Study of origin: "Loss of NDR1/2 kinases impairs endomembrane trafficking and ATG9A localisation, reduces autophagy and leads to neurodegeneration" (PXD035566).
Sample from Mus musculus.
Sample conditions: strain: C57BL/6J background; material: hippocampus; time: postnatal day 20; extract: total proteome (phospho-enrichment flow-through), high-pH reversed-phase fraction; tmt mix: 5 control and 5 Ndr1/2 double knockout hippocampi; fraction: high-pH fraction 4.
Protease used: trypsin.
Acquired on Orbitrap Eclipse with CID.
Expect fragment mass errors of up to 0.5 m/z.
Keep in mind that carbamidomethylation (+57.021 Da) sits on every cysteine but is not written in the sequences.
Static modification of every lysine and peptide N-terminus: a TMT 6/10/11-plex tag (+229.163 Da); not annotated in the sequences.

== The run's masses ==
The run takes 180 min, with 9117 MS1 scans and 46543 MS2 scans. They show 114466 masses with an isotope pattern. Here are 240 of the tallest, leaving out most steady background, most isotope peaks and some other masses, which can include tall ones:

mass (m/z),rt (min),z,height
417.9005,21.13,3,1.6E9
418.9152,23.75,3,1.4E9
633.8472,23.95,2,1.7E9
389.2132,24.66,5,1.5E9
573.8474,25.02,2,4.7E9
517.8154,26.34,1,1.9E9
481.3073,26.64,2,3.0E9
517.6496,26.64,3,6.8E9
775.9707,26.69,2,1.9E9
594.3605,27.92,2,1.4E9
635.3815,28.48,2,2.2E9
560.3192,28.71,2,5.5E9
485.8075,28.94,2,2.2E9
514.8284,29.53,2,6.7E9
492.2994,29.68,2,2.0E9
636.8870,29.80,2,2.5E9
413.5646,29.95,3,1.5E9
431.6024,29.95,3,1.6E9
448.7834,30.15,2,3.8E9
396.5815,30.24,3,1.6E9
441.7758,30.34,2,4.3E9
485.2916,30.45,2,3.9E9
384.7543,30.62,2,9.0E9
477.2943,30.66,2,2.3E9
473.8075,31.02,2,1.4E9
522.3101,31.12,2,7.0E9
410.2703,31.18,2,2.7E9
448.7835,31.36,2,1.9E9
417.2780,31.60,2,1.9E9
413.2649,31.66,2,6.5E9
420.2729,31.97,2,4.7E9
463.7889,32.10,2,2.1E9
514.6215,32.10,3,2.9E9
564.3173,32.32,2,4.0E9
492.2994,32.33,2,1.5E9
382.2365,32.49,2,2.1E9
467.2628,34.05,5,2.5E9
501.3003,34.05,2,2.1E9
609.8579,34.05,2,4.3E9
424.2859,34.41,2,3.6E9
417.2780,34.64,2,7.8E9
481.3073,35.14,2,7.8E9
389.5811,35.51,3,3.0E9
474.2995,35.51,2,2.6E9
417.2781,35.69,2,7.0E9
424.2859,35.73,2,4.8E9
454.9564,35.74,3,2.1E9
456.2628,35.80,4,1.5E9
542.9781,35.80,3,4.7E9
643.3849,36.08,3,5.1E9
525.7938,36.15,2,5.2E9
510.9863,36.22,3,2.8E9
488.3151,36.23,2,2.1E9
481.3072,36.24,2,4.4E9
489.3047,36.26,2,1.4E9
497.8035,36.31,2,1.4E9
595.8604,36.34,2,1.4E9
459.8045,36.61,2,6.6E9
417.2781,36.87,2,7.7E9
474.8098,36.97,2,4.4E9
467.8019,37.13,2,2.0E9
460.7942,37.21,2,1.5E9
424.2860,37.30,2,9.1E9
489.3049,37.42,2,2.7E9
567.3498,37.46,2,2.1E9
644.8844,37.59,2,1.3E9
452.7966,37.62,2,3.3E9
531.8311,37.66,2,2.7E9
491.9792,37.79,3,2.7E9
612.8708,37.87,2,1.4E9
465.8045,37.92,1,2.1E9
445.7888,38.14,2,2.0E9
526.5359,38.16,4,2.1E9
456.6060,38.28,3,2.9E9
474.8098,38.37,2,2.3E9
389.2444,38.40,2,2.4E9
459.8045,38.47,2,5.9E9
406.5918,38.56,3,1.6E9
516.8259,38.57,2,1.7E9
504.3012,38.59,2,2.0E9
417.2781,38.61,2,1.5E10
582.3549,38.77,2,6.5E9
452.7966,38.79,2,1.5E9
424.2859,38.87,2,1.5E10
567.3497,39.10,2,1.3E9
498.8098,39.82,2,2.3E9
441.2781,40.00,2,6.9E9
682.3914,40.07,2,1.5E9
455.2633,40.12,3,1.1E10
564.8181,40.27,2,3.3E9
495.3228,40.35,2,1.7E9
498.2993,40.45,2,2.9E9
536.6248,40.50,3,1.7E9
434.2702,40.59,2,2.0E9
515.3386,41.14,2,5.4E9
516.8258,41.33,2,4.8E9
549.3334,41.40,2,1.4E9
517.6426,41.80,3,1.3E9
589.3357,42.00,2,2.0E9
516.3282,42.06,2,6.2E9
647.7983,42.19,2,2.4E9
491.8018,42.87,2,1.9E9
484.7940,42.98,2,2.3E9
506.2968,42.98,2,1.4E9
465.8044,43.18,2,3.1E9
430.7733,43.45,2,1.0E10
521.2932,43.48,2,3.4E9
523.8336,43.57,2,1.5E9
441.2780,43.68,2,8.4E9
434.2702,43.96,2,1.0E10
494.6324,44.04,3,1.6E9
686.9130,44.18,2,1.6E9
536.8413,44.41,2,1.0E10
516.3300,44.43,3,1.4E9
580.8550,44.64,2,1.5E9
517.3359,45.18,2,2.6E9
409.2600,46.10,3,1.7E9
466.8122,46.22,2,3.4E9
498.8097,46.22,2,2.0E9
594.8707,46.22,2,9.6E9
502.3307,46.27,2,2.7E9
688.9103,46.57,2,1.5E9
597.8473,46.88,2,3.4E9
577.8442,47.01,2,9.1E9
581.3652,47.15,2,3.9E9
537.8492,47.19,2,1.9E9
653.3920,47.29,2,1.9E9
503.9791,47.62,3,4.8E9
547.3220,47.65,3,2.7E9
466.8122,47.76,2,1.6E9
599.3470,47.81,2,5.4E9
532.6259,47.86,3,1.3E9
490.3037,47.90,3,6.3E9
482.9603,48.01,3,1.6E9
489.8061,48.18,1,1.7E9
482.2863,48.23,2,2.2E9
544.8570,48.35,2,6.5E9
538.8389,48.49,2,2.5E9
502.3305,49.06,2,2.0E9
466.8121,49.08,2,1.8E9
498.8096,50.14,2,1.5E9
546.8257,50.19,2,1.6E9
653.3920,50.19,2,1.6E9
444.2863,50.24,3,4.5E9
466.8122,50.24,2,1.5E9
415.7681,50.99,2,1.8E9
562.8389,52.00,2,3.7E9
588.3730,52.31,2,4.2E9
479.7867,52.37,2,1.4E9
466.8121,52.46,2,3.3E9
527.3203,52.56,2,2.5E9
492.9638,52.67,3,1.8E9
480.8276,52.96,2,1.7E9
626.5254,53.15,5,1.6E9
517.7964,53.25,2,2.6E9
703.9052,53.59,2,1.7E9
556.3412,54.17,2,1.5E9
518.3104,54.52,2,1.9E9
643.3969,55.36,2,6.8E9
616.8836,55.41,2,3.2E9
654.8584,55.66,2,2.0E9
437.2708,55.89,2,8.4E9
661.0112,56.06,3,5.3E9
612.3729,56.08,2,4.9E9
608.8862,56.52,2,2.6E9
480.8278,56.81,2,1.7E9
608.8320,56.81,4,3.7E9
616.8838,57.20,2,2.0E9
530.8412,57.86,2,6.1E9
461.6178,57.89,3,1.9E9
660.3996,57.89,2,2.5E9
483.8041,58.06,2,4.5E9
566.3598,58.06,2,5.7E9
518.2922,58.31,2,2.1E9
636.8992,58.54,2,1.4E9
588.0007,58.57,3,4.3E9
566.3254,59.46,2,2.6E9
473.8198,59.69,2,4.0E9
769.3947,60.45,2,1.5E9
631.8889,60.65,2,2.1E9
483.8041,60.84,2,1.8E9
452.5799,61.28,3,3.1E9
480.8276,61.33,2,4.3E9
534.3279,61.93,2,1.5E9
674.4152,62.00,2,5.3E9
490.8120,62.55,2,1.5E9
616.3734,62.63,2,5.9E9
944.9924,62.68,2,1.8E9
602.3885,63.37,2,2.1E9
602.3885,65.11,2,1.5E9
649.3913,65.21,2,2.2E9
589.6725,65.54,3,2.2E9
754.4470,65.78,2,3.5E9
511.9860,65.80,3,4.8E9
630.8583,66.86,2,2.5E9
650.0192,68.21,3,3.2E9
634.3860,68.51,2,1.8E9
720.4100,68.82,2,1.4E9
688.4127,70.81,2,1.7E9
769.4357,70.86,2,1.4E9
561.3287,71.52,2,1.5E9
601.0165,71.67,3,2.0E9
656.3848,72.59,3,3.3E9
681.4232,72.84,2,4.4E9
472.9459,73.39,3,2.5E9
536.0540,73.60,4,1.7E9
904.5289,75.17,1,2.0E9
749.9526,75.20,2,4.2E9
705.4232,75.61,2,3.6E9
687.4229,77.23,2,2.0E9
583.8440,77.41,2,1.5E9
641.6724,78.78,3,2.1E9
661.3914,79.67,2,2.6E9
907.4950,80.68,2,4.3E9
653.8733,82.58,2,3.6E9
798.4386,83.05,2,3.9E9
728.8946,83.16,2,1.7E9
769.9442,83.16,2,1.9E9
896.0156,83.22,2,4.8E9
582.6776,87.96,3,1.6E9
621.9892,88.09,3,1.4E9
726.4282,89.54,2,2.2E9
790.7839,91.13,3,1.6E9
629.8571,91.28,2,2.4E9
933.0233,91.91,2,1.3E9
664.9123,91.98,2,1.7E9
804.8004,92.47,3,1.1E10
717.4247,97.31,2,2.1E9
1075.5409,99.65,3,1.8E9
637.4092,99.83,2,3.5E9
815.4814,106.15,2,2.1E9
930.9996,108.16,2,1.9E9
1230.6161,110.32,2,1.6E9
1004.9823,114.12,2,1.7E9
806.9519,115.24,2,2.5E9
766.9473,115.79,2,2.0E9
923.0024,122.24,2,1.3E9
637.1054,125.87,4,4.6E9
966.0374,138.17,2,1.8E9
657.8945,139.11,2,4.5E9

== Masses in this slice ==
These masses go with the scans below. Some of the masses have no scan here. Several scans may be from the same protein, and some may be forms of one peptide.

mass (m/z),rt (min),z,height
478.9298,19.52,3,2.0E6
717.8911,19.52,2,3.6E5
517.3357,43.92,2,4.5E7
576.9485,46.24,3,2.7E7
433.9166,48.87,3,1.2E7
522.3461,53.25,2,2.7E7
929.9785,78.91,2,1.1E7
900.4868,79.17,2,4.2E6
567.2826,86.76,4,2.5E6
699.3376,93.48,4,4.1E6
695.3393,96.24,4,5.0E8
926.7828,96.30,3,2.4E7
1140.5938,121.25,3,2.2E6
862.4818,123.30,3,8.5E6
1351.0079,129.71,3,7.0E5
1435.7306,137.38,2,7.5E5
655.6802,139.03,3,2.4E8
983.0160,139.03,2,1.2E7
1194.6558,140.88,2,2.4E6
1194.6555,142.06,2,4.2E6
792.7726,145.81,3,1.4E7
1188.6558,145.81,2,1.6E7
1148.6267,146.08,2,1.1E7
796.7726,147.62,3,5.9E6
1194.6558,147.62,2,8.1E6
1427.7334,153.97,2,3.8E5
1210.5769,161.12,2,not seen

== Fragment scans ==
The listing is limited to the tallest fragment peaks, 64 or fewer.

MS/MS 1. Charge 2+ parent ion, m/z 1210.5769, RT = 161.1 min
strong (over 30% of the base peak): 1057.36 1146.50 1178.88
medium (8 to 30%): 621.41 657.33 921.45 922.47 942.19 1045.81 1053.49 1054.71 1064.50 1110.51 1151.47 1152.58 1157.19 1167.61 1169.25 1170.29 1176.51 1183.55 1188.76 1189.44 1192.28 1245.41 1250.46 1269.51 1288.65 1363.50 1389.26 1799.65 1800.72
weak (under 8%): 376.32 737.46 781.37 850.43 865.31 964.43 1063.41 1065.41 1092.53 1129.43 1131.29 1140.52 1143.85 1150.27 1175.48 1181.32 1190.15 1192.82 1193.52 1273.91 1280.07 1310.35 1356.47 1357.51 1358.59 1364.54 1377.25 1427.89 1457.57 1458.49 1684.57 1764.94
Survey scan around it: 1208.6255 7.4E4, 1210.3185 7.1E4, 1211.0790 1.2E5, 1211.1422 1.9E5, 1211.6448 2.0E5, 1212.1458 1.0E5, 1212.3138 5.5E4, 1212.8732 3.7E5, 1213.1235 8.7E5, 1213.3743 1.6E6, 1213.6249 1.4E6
Top candidate: FEDCFEIVSPMINATFDR
Certainty: 90%
Other possibilities: n/a
Explained peaks: b3+ at 621.41 | b4+ at 781.37 | b6+ at 1057.36 | y9+ at 1064.50 | y9+ M+1 at 1065.41 | y10+ at 1151.47 | b7+ at 1170.29 | y11+ at 1250.46 | b8+ at 1269.51 | b9+ at 1356.47 | y12+ at 1363.50 | y12+ M+1 at 1364.54 | y15+ at 1799.65 | y15+ M+1 at 1800.72

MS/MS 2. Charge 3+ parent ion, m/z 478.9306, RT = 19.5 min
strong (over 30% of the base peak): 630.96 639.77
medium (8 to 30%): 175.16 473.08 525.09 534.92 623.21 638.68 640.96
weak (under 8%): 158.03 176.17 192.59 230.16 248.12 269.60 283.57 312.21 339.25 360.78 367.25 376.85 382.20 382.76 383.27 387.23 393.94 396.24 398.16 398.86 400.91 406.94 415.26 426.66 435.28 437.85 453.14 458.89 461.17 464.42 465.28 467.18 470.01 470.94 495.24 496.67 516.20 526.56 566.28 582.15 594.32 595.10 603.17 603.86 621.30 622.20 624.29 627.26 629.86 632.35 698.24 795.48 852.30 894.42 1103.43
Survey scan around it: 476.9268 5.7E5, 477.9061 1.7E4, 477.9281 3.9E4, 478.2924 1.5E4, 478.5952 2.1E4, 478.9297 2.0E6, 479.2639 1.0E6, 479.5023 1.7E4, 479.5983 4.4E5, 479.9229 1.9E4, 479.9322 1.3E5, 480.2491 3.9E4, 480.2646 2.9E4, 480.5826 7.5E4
Top candidate: HQAGPATRPDR
Certainty: 99%
Other possibilities: n/a
Explained peaks: y1+ at 175.16 | b2++ at 248.12 | b4++ at 312.21 | b5++ at 360.78 | b1+ at 367.25 | y3+ at 387.23 | b6++ at 396.24 | y7++ at 406.94 | y8++ at 435.28 | a2+ at 467.18 | y9++ at 470.94 | prec-H2O+++ at 473.08 | b2+ at 495.24 | b8++ at 525.09 | y10++ at 534.92 | b3+ at 566.28 | b4+ at 623.21 | b4+ M+1 at 624.29 | y5-NH3+ at 627.26 | b10++ at 630.96

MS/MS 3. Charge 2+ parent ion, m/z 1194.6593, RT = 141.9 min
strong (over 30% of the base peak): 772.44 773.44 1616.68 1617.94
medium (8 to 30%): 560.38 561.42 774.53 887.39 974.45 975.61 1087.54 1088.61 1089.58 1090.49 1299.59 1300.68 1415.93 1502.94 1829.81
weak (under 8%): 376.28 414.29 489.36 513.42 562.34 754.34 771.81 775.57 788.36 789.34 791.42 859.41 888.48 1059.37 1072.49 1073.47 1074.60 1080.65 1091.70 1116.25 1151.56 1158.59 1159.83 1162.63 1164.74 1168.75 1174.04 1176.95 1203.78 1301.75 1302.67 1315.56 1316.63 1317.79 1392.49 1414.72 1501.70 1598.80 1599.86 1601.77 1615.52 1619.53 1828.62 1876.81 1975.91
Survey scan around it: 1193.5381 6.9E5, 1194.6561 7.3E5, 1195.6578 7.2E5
Top candidate: IAVGSDSDLVIW[Oxidation]DPDALK
Certainty: 75%
Other possibilities: none of these (25%)
Explained peaks: y1+ at 376.28 | b2+ at 414.29 | y2+ at 489.36 | b3+ at 513.42 | y3+ at 560.38 | y3+ M+1 at 561.42 | y5+ or b6+ at 772.44 | b7+ at 859.41 | y6+ at 887.39 | b8+ at 974.45 | b8+ M+1 at 975.61 | y7-NH3+ at 1072.49 | b9+ at 1087.54 | b9+ M+1 at 1088.61 | a10+ at 1158.59 | b11+ at 1299.59 | y10+ at 1414.72 | b12+ at 1501.70 | y12+ at 1616.68

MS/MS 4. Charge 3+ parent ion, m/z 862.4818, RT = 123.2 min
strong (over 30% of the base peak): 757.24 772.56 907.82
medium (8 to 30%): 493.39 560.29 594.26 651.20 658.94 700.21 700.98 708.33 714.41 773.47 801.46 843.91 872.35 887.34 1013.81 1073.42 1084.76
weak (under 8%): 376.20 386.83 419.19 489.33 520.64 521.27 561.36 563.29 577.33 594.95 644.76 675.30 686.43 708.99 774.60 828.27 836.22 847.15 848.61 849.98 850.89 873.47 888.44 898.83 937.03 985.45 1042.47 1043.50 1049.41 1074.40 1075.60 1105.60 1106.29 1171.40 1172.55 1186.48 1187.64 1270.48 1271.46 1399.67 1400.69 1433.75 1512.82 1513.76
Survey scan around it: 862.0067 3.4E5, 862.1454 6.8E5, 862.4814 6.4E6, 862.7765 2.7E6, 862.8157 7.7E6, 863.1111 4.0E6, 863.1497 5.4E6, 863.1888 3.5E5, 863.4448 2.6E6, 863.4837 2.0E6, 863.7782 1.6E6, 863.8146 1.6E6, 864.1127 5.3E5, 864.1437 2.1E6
Top candidate: GRIAVGSDSDLVIWDPDALK
Certainty: 99%
Other possibilities: n/a
Explained peaks: y1+ at 376.20 | y5++ at 386.83 | y2+ at 489.33 | b8++ at 493.39 | y3+ at 560.29 | y3+ M+1 at 561.36 | b10++ at 594.26 | b11++ at 651.20 | y4+ at 675.30 | b12++ or y10++ at 700.21 | b5-H2O+ at 708.33 | y11++ or b13++ at 757.24 | y5+ at 772.56 | y5+ M+1 at 773.47 | y6+ at 887.34 | y6+ M+1 at 888.44 | b15++ at 907.82 | b8+ at 985.45 | b17++ at 1013.81 | y7+ at 1073.42 | y7+ M+1 at 1074.40 | y8+ at 1186.48 | b10+ at 1187.64 | b12+ at 1399.67 | b12+ M+1 at 1400.69 | b13+ at 1512.82 | y11+ at 1513.76

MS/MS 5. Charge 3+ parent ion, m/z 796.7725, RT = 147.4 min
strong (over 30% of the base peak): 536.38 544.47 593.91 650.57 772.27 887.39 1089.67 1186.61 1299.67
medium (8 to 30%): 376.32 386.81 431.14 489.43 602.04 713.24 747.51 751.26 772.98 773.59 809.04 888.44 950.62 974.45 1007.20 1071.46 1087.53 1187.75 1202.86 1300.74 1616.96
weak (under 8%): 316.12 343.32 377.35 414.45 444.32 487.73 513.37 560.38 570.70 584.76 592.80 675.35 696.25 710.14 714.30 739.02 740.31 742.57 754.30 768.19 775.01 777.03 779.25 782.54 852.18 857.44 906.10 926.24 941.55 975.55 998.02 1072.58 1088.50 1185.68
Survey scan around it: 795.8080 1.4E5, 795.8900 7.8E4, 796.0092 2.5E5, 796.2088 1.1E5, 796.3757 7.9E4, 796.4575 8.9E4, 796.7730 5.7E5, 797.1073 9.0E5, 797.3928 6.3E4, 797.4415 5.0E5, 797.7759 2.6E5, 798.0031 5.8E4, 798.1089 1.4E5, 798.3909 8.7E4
Relative to scan 4, this peptide measures about 197.13 Da lighter. The peaks in common include scan 4's y1+, y2+, y3+, y4+ and y6+.
Top candidate: IAVGSDSDLVIW[Oxidation]DPDALK
Certainty: 90%
Other possibilities: n/a
Explained peaks: b1+ at 343.32 | y1+ at 376.32 | y1+ M+1 at 377.35 | y5++ or b6++ at 386.81 | y6++ at 444.32 | y2+ at 489.43 | b3+ at 513.37 | b9++ at 544.47 | y3+ at 560.38 | b10-H2O++ at 584.76 | b10++ at 593.91 | y8++ at 602.04 | b11++ at 650.57 | y4+ at 675.35 | b12-H2O++ at 742.57 | b12++ at 751.26 | y5+ or b6+ at 772.27 | y12++ or b13++ at 809.04 | y6+ at 887.39 | y6+ M+1 at 888.44 | b15-H2O++ at 906.10 | b16-H2O++ at 941.55 | b16++ at 950.62 | b8+ at 974.45 | b8+ M+1 at 975.55 | b17-H2O++ at 998.02 | b17++ at 1007.20 | y7-H2O+ at 1071.46 | b9+ at 1087.53 | b9+ M+1 at 1088.50 | y7+ at 1089.67 | y8-NH3+ at 1185.68 | b10+ at 1186.61 | b10+ M+1 at 1187.75 | y8+ at 1202.86 | b11+ at 1299.67 | b11+ M+1 at 1300.74 | y12+ or b13+ at 1616.96

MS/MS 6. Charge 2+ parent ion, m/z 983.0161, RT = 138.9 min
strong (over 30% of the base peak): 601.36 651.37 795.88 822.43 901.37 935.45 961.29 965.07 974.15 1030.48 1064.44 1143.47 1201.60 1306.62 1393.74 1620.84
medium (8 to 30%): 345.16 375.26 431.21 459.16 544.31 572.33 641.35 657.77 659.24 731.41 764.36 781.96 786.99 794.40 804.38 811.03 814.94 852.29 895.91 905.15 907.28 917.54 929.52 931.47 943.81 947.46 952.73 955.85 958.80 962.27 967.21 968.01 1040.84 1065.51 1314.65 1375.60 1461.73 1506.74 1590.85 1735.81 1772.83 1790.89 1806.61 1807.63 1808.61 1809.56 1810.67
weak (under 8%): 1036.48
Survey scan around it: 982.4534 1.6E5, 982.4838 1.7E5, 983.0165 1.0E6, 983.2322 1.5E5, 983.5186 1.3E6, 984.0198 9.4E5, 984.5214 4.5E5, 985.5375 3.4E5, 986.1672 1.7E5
Top candidate: DNLSYIEHIFEISR
Certainty: 99%
Other possibilities: n/a
Explained peaks: b1+ at 345.16 | y3+ at 375.26 | a2+ at 431.21 | b2+ at 459.16 | a3+ at 544.31 | b3+ at 572.33 | b8++ at 601.36 | b4-H2O+ at 641.35 | y5+ at 651.37 | b9++ at 657.77 | b4+ at 659.24 | b10++ at 731.41 | y6+ at 764.36 | a5+ at 794.40 | b11++ at 795.88 | b5-H2O+ at 804.38 | y13++ at 811.03 | b5+ at 822.43 | b13++ at 895.91 | y7+ at 901.37 | b6-H2O+ at 917.54 | b6+ at 935.45 | prec-H2O++ at 974.15 | y8+ at 1030.48 | a7+ at 1036.48 | b7+ at 1064.44 | b7+ M+1 at 1065.51 | y9+ at 1143.47 | b8+ at 1201.60 | y10+ at 1306.62 | b9+ at 1314.65 | y11-H2O+ at 1375.60 | y11+ at 1393.74 | b10+ at 1461.73 | y12+ at 1506.74 | b11+ at 1590.85 | y13+ at 1620.84 | b13-H2O+ at 1772.83 | b13+ at 1790.89

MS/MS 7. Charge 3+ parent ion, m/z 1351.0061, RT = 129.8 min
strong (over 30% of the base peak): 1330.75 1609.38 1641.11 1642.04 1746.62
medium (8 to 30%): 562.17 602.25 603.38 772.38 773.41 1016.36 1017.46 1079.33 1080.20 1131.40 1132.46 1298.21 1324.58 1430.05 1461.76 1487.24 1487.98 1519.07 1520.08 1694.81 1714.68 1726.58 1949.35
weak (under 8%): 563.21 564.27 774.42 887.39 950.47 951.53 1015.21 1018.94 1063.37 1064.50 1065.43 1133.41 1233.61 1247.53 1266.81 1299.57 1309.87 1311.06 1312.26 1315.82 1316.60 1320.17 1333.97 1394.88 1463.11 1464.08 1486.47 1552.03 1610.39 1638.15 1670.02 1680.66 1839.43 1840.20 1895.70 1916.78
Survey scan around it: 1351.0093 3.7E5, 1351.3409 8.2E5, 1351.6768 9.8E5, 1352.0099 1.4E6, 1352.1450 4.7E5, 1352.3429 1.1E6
Top candidate: CGDGAFLLTTTPRPVIVEPM[Oxidation]EQFDDEDGLPEK
Certainty: 90%
Other possibilities: n/a
Explained peaks: b3+ at 562.17 | b3+ M+1 at 563.21 | y3+ at 602.25 | y5+ at 772.38 | y5+ M+1 at 773.41 | y6+ at 887.39 | b7+ at 950.47 | y7+ at 1016.36 | y7+ M+1 at 1017.46 | b8+ at 1063.37 | b8+ M+1 at 1064.50 | b18++ at 1079.33 | y8+ at 1131.40 | b10-H2O+ at 1247.53

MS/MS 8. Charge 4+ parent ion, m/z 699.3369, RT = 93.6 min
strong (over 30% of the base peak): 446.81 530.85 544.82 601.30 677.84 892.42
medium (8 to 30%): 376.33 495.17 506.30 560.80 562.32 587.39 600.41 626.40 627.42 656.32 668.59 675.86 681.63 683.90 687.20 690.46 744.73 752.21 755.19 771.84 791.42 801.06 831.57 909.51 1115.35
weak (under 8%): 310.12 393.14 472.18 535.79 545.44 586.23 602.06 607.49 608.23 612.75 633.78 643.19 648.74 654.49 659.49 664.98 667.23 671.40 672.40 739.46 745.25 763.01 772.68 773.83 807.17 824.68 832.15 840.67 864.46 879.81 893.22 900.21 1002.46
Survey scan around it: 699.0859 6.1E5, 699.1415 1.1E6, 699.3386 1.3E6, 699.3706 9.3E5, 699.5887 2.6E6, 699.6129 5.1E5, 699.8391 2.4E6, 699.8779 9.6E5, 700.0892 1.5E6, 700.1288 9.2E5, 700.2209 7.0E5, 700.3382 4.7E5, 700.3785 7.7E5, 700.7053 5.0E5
Top candidate: no reliable match

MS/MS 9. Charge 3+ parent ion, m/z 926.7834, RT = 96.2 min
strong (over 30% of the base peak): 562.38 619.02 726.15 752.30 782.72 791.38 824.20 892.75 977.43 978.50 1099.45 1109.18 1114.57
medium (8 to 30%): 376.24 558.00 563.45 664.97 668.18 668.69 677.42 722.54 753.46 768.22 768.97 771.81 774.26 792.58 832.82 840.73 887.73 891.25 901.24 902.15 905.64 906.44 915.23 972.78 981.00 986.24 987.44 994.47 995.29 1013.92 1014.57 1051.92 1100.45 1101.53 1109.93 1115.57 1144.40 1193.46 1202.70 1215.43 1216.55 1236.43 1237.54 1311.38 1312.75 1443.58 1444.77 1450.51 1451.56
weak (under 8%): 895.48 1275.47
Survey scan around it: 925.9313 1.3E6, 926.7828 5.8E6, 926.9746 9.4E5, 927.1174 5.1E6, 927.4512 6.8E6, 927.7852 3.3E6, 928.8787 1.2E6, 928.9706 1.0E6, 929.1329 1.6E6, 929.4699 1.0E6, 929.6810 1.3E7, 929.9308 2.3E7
Top candidate: SCCDYALHVDITHWNDSVK
Certainty: 99%
Other possibilities: n/a
Explained peaks: y1+ at 376.24 | y7++ at 558.00 | y3+ at 562.38 | y3+ M+1 at 563.45 | b8++ at 619.02 | y9++ at 664.97 | b9++ at 668.18 | y4+ at 677.42 | y10++ at 722.54 | b10++ at 726.15 | b4+ at 752.30 | b4+ M+1 at 753.46 | y17+++ at 768.22 | b17+++ at 768.97 | y11++ at 771.81 | b11++ at 782.72 | y5+ at 791.38 | b12++ at 832.82 | y12++ at 840.73 | b13++ at 901.24 | b5+ at 915.23 | y6+ at 977.43 | y6+ M+1 at 978.50 | b6+ at 986.24 | b14++ at 994.47 | y15++ at 1013.92 | b15++ at 1051.92 | b7+ at 1099.45 | b7+ M+1 at 1100.45 | b16++ at 1109.18 | y7+ at 1114.57 | y7+ M+1 at 1115.57 | y8+ at 1215.43 | y8+ M+1 at 1216.55 | b8+ at 1236.43 | b8+ M+1 at 1237.54 | y10+ at 1443.58 | y10+ M+1 at 1444.77 | b10+ at 1450.51 | b10+ M+1 at 1451.56

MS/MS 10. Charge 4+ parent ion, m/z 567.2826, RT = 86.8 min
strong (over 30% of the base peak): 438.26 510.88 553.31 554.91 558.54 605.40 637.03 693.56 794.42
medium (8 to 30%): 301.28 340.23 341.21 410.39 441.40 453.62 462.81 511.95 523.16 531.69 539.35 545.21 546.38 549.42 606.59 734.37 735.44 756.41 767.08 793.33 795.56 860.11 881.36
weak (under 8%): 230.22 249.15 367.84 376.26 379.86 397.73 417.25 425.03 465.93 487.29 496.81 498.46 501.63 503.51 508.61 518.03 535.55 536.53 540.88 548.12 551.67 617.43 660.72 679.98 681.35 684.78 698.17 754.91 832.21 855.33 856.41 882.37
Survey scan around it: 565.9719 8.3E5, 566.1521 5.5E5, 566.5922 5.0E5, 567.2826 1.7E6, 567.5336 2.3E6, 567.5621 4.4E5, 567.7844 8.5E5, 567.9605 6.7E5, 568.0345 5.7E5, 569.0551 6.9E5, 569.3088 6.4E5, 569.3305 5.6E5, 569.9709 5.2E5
Top candidate: NHQSVAEYNIFEGMELR
Certainty: 99%
Other possibilities: n/a
Explained peaks: y3+ at 417.25 | y7++ at 441.40 | y9++ at 554.91 | y5+ at 605.40 | y5+ M+1 at 606.59 | b9++ at 637.03 | b10++ at 693.56 | y6+ at 734.37 | y6+ M+1 at 735.44 | b11++ at 767.08 | b13++ at 860.11 | y7+ at 881.36 | y7+ M+1 at 882.37

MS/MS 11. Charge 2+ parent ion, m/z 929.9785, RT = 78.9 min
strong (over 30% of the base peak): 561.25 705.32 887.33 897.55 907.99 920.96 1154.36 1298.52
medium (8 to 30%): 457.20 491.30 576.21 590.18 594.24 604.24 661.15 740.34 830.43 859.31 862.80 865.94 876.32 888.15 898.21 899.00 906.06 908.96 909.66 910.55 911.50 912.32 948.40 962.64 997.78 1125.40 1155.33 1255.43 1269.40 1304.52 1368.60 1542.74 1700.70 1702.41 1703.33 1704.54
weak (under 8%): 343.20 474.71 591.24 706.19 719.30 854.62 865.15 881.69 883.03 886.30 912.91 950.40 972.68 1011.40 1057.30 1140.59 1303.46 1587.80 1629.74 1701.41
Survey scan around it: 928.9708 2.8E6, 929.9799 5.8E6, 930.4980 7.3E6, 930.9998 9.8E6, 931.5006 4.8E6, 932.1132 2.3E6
Top candidate: SSSLTPGLGGPDSMAPR
Certainty: 99%
Other possibilities: n/a
Explained peaks: y3+ at 343.20 | y4-NH3+ at 457.20 | b3+ at 491.30 | y5+ at 561.25 | a4+ at 576.21 | b4+ at 604.24 | b5+ at 705.32 | b5+ M+1 at 706.19 | y15-H2O++ at 719.30 | y8+ at 830.43 | b7+ at 859.31 | y9+ at 887.33 | y9+ M+1 at 888.15 | prec-H2O++ at 920.96 | b8+ at 972.68 | b9-H2O+ at 1011.40 | y11+ at 1057.30 | y12+ at 1154.36 | y12+ M+1 at 1155.33 | y13+ at 1255.43 | b12+ at 1298.52 | y14+ at 1368.60 | y16+ at 1542.74 | b15+ at 1587.80

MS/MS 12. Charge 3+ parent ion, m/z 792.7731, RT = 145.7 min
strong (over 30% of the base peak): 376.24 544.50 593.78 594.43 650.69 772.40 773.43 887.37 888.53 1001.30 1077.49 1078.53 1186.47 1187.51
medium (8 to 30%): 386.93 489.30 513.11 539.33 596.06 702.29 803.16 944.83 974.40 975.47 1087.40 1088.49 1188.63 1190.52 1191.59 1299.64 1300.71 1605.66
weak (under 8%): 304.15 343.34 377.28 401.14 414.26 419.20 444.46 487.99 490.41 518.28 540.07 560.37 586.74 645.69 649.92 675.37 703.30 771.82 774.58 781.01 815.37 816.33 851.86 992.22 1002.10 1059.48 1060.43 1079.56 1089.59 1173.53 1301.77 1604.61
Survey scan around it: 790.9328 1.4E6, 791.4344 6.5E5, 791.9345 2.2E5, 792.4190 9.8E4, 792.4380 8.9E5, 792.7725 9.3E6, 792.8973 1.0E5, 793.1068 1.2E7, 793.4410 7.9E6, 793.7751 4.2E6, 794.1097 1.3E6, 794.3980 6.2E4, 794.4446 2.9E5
Relative to scan 5, this peptide measures about 12.00 Da lighter. Shared peaks include scan 5's b10++, b11+, b11++, y1+, y2+, y3+, y4+ and y6+. Shifted by that mass, divided by the ion's charge: that scan's b16++ to 944.83, b17++ to 1001.30, y7+ to 1077.49, y8+ to 1190.52, y8++ to 596.06.
Top candidate: IAVGSDSDLVIW[Trp->Kynurenin]DPDALK
Certainty: 90%
Other possibilities: n/a
Explained peaks: y1+ at 376.24 | y1+ M+1 at 377.28 | y5++ or b6++ at 386.93 | b2+ at 414.26 | y2+ at 489.30 | y2+ M+1 at 490.41 | y7++ at 539.33 | b9++ at 544.50 | y3+ at 560.37 | b10++ at 593.78 | y8++ at 596.06 | b11++ at 650.69 | y4+ at 675.37 | y10++ at 702.29 | y5+ or b6+ at 772.40 | y12++ or b13++ at 803.16 | y6+ at 887.37 | y6+ M+1 at 888.53 | b16++ at 944.83 | b8+ at 974.40 | b8+ M+1 at 975.47 | b17++ at 1001.30 | y7-H2O+ at 1059.48 | y7+ at 1077.49 | y7+ M+1 at 1078.53 | b9+ at 1087.40 | b9+ M+1 at 1088.49 | y8-NH3+ at 1173.53 | b10+ at 1186.47 | y8+ at 1190.52 | b11+ at 1299.64

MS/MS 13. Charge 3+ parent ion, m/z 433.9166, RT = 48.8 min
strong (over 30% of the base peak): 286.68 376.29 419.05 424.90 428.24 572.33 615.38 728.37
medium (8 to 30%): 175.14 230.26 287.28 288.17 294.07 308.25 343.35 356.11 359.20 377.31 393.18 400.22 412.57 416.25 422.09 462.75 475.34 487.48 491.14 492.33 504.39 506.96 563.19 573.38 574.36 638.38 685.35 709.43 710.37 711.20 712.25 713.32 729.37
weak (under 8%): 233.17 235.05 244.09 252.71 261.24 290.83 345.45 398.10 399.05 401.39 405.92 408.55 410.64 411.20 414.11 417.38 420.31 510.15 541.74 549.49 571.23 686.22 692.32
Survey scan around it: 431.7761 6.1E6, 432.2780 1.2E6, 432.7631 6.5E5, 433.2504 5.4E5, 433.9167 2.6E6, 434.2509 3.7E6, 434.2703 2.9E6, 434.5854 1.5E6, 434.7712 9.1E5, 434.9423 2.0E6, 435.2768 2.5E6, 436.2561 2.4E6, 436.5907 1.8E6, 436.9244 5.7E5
Top candidate: EQQLHFIR
Certainty: 98%
Other possibilities: n/a
Explained peaks: y1+ at 175.14 | y4++ at 286.68 | y2+ at 288.17 | y5++ at 343.35 | b1+ at 359.20 | prec-H2O+++ at 428.24 | b6++ at 506.96 | y4+ at 572.33 | y4+ M+1 at 573.38 | b3+ at 615.38 | y5+ at 685.35 | y5+ M+1 at 686.22 | b4-H2O+ at 710.37 | b4+ at 728.37 | b4+ M+1 at 729.37

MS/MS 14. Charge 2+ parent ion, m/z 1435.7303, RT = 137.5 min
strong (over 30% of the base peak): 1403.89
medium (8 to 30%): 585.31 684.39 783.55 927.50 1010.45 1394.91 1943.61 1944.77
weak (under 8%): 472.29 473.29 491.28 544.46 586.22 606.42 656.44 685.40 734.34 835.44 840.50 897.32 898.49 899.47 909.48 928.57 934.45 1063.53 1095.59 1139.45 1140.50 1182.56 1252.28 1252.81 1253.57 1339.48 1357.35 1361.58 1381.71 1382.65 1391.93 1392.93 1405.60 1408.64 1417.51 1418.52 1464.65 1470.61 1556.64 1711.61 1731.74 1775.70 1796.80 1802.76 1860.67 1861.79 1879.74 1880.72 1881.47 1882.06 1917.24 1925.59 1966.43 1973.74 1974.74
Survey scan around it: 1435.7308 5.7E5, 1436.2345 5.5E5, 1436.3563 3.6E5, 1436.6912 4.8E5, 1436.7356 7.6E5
Top candidate: LELVVGSPASCM[Oxidation]ELELYGADDK
Certainty: 99%
Other possibilities: n/a
Explained peaks: b2+ at 472.29 | y2+ at 491.28 | b3+ at 585.31 | b3+ M+1 at 586.22 | b4+ at 684.39 | b4+ M+1 at 685.40 | y5+ at 734.34 | b5+ at 783.55 | b6+ at 840.50 | y6+ at 897.32 | y6+ M+1 at 898.49 | a7+ at 899.47 | b7-H2O+ at 909.48 | b7+ at 927.50 | b7+ M+1 at 928.57 | y7+ at 1010.45 | b9+ at 1095.59 | y8+ at 1139.45 | y8+ M+1 at 1140.50 | b10+ at 1182.56 | y10+ at 1381.71 | y10+ M+1 at 1382.65 | y13+ at 1775.70

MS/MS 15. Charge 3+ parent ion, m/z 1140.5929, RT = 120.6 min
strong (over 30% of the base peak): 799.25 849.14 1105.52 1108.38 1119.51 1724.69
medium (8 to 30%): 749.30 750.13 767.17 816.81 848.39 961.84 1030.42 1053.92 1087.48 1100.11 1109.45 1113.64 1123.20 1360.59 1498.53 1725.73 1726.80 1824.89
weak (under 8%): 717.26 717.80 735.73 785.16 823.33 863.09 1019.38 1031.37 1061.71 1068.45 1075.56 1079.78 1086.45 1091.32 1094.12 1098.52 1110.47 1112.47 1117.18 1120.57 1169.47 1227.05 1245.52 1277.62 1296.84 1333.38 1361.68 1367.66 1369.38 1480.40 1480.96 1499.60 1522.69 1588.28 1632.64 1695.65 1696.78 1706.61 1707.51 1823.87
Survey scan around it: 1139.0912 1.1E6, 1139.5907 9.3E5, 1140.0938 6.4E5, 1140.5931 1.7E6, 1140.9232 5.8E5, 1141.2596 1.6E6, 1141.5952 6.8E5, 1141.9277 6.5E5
Top candidate: AALAGGTTM[Oxidation]IIDHVVPEP[Oxidation]ESSLTEAYEK
Certainty: 35%
Other possibilities: none of these (65%)
Explained peaks: b13++ at 749.30 | y11++ at 750.13 | b14++ at 799.25 | b15++ at 848.39 | y15++ or b17++ at 961.84 | b9+ at 1019.38 | y16++ at 1030.42 | b11+ at 1245.52 | b12+ at 1360.59 | b12+ M+1 at 1361.68 | y11+ at 1498.53 | y11+ M+1 at 1499.60 | b27++ at 1522.69 | b15+ at 1695.65 | b15+ M+1 at 1696.78 | y13+ at 1724.69 | y13+ M+1 at 1725.73 | y14+ at 1823.87

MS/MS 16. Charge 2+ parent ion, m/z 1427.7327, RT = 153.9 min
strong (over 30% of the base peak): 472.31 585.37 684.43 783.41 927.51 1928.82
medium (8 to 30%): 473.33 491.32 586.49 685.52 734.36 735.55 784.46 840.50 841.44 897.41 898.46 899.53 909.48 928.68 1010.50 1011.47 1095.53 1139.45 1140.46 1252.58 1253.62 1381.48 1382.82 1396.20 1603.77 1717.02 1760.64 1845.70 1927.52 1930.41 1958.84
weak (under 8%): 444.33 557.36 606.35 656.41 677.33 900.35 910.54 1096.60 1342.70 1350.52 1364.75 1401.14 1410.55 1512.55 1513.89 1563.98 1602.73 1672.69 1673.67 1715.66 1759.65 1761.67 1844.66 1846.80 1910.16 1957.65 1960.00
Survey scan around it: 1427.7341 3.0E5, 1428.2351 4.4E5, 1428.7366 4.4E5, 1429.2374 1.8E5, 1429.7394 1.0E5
Against scan 14, this peptide measures about 16.00 Da lighter. The peaks in common include that scan's b7+, b9+, y2+, y5+, y6+, y7+, y8+ and y10+. Shifted by that mass: that scan's y13+ to 1759.65.
Top candidate: LELVVGSPASCMELELYGADDK
Certainty: 99%
Other possibilities: n/a
Explained peaks: a2+ at 444.33 | b2+ at 472.31 | b2+ M+1 at 473.33 | y2+ at 491.32 | a3+ at 557.36 | b3+ at 585.37 | b3+ M+1 at 586.49 | y3+ at 606.35 | a4+ at 656.41 | y4+ at 677.33 | b4+ at 684.43 | b4+ M+1 at 685.52 | y5+ at 734.36 | y5+ M+1 at 735.55 | b5+ at 783.41 | b5+ M+1 at 784.46 | b6+ at 840.50 | b6+ M+1 at 841.44 | y6+ at 897.41 | y6+ M+1 at 898.46 | b7-H2O+ at 909.48 | b7+ at 927.51 | b7+ M+1 at 928.68 | y7+ at 1010.50 | y7+ M+1 at 1011.47 | b9+ at 1095.53 | b9+ M+1 at 1096.60 | y8+ at 1139.45 | y9+ at 1252.58 | b11+ at 1342.70 | y10-NH3+ at 1364.75 | y10+ at 1381.48 | b13+ at 1602.73 | y12+ at 1672.69 | y12+ M+1 at 1673.67 | y13+ at 1759.65

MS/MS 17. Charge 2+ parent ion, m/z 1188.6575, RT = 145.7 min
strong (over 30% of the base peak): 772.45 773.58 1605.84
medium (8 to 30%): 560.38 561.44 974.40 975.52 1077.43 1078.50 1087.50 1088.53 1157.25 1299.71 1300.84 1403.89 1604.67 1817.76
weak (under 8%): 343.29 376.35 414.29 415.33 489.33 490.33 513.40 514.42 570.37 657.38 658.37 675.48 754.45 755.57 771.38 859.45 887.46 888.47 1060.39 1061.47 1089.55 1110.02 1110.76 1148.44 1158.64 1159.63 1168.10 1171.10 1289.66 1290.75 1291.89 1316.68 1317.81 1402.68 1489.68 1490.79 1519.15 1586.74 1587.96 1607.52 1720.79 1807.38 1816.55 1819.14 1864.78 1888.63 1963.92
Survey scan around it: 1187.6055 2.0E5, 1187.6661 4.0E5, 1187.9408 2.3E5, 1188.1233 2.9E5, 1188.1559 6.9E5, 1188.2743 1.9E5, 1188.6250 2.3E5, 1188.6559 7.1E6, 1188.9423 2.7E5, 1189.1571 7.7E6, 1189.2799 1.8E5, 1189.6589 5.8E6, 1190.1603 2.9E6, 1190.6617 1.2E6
Same neutral mass as scan 12, in a different charge state and at about the same time. Shared peaks include scan 12's b9+, b11+, y1+, y2+, y3+, y4+, y6+ and y7+.
Top candidate: IAVGSDSDLVIW[Trp->Kynurenin]DPDALK
Certainty: 90%
Other possibilities: n/a
Explained peaks: y1+ at 376.35 | b2+ at 414.29 | b2+ M+1 at 415.33 | y2+ at 489.33 | b3+ at 513.40 | b3+ M+1 at 514.42 | y3+ at 560.38 | y3+ M+1 at 561.44 | b4+ at 570.37 | y4+ at 675.48 | y5+ or b6+ at 772.45 | b7+ at 859.45 | y6+ at 887.46 | y6+ M+1 at 888.47 | b8+ at 974.40 | y7-NH3+ at 1060.39 | y7+ at 1077.43 | b9+ at 1087.50 | b9+ M+1 at 1088.53 | y9+ at 1289.66 | b11+ at 1299.71 | y10+ at 1402.68 | b12+ at 1489.68 | y12-NH3+ at 1587.96 | b13+ or y12+ at 1604.67

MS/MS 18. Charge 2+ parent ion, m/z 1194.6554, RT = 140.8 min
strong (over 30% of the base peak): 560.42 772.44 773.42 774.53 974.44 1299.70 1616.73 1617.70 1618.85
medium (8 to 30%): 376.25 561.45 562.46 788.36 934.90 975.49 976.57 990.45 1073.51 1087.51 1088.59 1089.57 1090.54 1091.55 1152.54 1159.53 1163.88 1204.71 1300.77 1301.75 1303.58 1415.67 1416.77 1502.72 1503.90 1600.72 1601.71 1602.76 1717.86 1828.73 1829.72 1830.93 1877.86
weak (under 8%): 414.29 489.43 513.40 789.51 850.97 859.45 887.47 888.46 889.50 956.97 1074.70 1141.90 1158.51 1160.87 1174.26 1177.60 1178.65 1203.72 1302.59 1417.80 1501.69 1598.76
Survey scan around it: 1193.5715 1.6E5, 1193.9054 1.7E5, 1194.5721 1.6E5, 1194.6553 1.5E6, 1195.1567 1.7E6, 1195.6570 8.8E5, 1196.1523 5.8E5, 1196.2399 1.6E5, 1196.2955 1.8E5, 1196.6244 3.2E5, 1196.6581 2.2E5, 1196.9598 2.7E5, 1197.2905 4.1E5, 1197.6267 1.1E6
Same neutral mass as scan 5, in a different charge state, but 7 min earlier. Recurring here: scan 5's b8+, b9+, b11+, y1+, y2+, y3+, y6+ and y7+.
Top candidate: IAVGSDSDLVIW[Oxidation]DPDALK
Certainty: 70%
Other possibilities: IAVGSDSDLVIWDP[Oxidation]DALK (5%); none of these (25%)
Explained peaks for the leading candidate: y1+ at 376.25 | b2+ at 414.29 | y2+ at 489.43 | b3+ at 513.40 | y3+ at 560.42 | y5+ or b6+ at 772.44 | b7+ at 859.45 | y6+ at 887.47 | b8+ at 974.44 | b8+ M+1 at 975.49 | b9+ at 1087.51 | y7+ at 1089.57 | b11+ at 1299.70 | b11+ M+1 at 1300.77 | y9+ at 1301.75 | y9+ M+1 at 1302.59 | b12+ at 1501.69 | y12+ or b13+ at 1616.73

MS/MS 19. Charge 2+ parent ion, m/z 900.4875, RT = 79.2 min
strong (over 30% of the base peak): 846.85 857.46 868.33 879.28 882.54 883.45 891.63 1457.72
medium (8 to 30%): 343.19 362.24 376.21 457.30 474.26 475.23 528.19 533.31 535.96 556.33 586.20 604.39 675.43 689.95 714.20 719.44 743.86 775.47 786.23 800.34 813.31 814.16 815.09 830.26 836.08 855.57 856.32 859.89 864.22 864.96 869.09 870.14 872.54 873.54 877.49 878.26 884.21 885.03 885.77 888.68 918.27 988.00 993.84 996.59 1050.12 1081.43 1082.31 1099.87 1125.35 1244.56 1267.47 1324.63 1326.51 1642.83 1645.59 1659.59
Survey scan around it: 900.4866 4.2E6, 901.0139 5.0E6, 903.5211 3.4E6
Top candidate: none found

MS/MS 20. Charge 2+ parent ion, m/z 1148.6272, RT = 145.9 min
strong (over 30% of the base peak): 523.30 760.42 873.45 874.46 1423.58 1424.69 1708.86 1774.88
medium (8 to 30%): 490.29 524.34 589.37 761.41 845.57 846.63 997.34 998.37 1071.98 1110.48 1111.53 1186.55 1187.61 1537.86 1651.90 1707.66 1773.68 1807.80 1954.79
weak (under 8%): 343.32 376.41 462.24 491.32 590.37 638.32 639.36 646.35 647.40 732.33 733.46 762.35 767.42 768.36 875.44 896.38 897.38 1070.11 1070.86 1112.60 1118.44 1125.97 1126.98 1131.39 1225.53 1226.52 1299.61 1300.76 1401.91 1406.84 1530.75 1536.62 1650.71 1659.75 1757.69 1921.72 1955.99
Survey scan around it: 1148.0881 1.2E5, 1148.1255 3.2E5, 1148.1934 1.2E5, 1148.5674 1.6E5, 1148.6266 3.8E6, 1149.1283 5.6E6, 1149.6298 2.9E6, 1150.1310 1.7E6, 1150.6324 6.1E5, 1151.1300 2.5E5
Top candidate: LFVGNLPTDITEEDFK
Certainty: 99%
Other possibilities: n/a
Explained peaks: b1+ at 343.32 | y1+ at 376.41 | a2+ at 462.24 | b2+ at 490.29 | b2+ M+1 at 491.32 | y2+ at 523.30 | y2+ M+1 at 524.34 | b3+ at 589.37 | b3+ M+1 at 590.37 | y3+ at 638.32 | y3+ M+1 at 639.36 | b4+ at 646.35 | a5+ at 732.33 | b5+ at 760.42 | b5+ M+1 at 761.41 | y4+ at 767.42 | a6+ or y13-H2O++ at 845.57 | b6+ at 873.45 | b6+ M+1 at 874.46 | y5+ at 896.38 | y5+ M+1 at 897.38 | y6+ at 997.34 | y6+ M+1 at 998.37 | y7+ at 1110.48 | y7+ M+1 at 1111.53 | b9+ at 1186.55 | y8+ at 1225.53 | y8+ M+1 at 1226.52 | b10+ at 1299.61 | y10+ at 1423.58 | y11+ at 1536.62 | y12+ at 1650.71 | y13+ at 1707.66 | b14+ at 1773.68

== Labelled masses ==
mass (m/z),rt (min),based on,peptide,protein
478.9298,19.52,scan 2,HQAGPATRPDR,Shisa7
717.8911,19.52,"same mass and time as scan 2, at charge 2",HQAGPATRPDR,Shisa7
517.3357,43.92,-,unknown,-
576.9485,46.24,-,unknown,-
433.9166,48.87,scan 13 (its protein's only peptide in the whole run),EQQLHFIR,Chkb (rests on one peptide)
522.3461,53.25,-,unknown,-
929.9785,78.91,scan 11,SSSLTPGLGGPDSMAPR,Shisa7
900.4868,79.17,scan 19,unknown,-
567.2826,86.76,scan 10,NHQSVAEYNIFEGMELR,Dpysl3
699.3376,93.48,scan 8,unknown,-
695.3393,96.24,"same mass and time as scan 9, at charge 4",SCCDYALHVDITHWNDSVK,Dpysl3
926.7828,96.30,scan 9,SCCDYALHVDITHWNDSVK,Dpysl3
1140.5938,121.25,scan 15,AALAGGTTM[Oxidation]IIDHVVPEP[Oxidation]ESSLTEAYEK (only a guess),"Dpysl3, if the peptide is right"
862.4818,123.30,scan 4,GRIAVGSDSDLVIWDPDALK,Dpysl3
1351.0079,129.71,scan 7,CGDGAFLLTTTPRPVIVEPM[Oxidation]EQFDDEDGLPEK,Pspc1
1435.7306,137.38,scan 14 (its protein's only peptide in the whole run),LELVVGSPASCM[Oxidation]ELELYGADDK,Tbcb (rests on one peptide)
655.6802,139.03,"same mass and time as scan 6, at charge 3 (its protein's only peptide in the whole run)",DNLSYIEHIFEISR,Pea15 (rests on one peptide)
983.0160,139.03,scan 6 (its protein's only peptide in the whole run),DNLSYIEHIFEISR,Pea15 (rests on one peptide)
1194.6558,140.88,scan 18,IAVGSDSDLVIW[Oxidation]DPDALK (uncertain),"Dpysl3, if the peptide is right"
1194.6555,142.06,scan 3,IAVGSDSDLVIW[Oxidation]DPDALK (uncertain),"Dpysl3, if the peptide is right"
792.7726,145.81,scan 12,IAVGSDSDLVIW[Trp->Kynurenin]DPDALK,Dpysl3
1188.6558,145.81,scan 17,IAVGSDSDLVIW[Trp->Kynurenin]DPDALK,Dpysl3
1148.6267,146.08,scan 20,LFVGNLPTDITEEDFK,Pspc1
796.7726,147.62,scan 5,IAVGSDSDLVIW[Oxidation]DPDALK,Dpysl3
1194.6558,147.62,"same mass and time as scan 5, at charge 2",IAVGSDSDLVIW[Oxidation]DPDALK,Dpysl3
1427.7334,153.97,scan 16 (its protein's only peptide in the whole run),LELVVGSPASCMELELYGADDK,Tbcb (rests on one peptide)
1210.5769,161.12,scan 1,FEDCFEIVSPMINATFDR,Gucy1a2

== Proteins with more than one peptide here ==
- Scans 2 and 11: 2 peptides of Protein shisa-7 (Shisa7, Q8C3Q5). These scans cover residues 235-245 and 248-264 of its 558 residues.
- Scans 4, 5, 9, 10, 12 and 17: 4 peptides of Dihydropyrimidinase-related protein 3 (Dpysl3, Q62188). These scans cover residues 131-149, 399-418 and 424-440 of its 570 residues. Scans 3, 15 and 18 may belong here too.
- Scans 7 and 20: 2 peptides of Paraspeckle component 1 (Pspc1, Q8R326). These scans cover residues 83-98 and 215-246 of its 523 residues.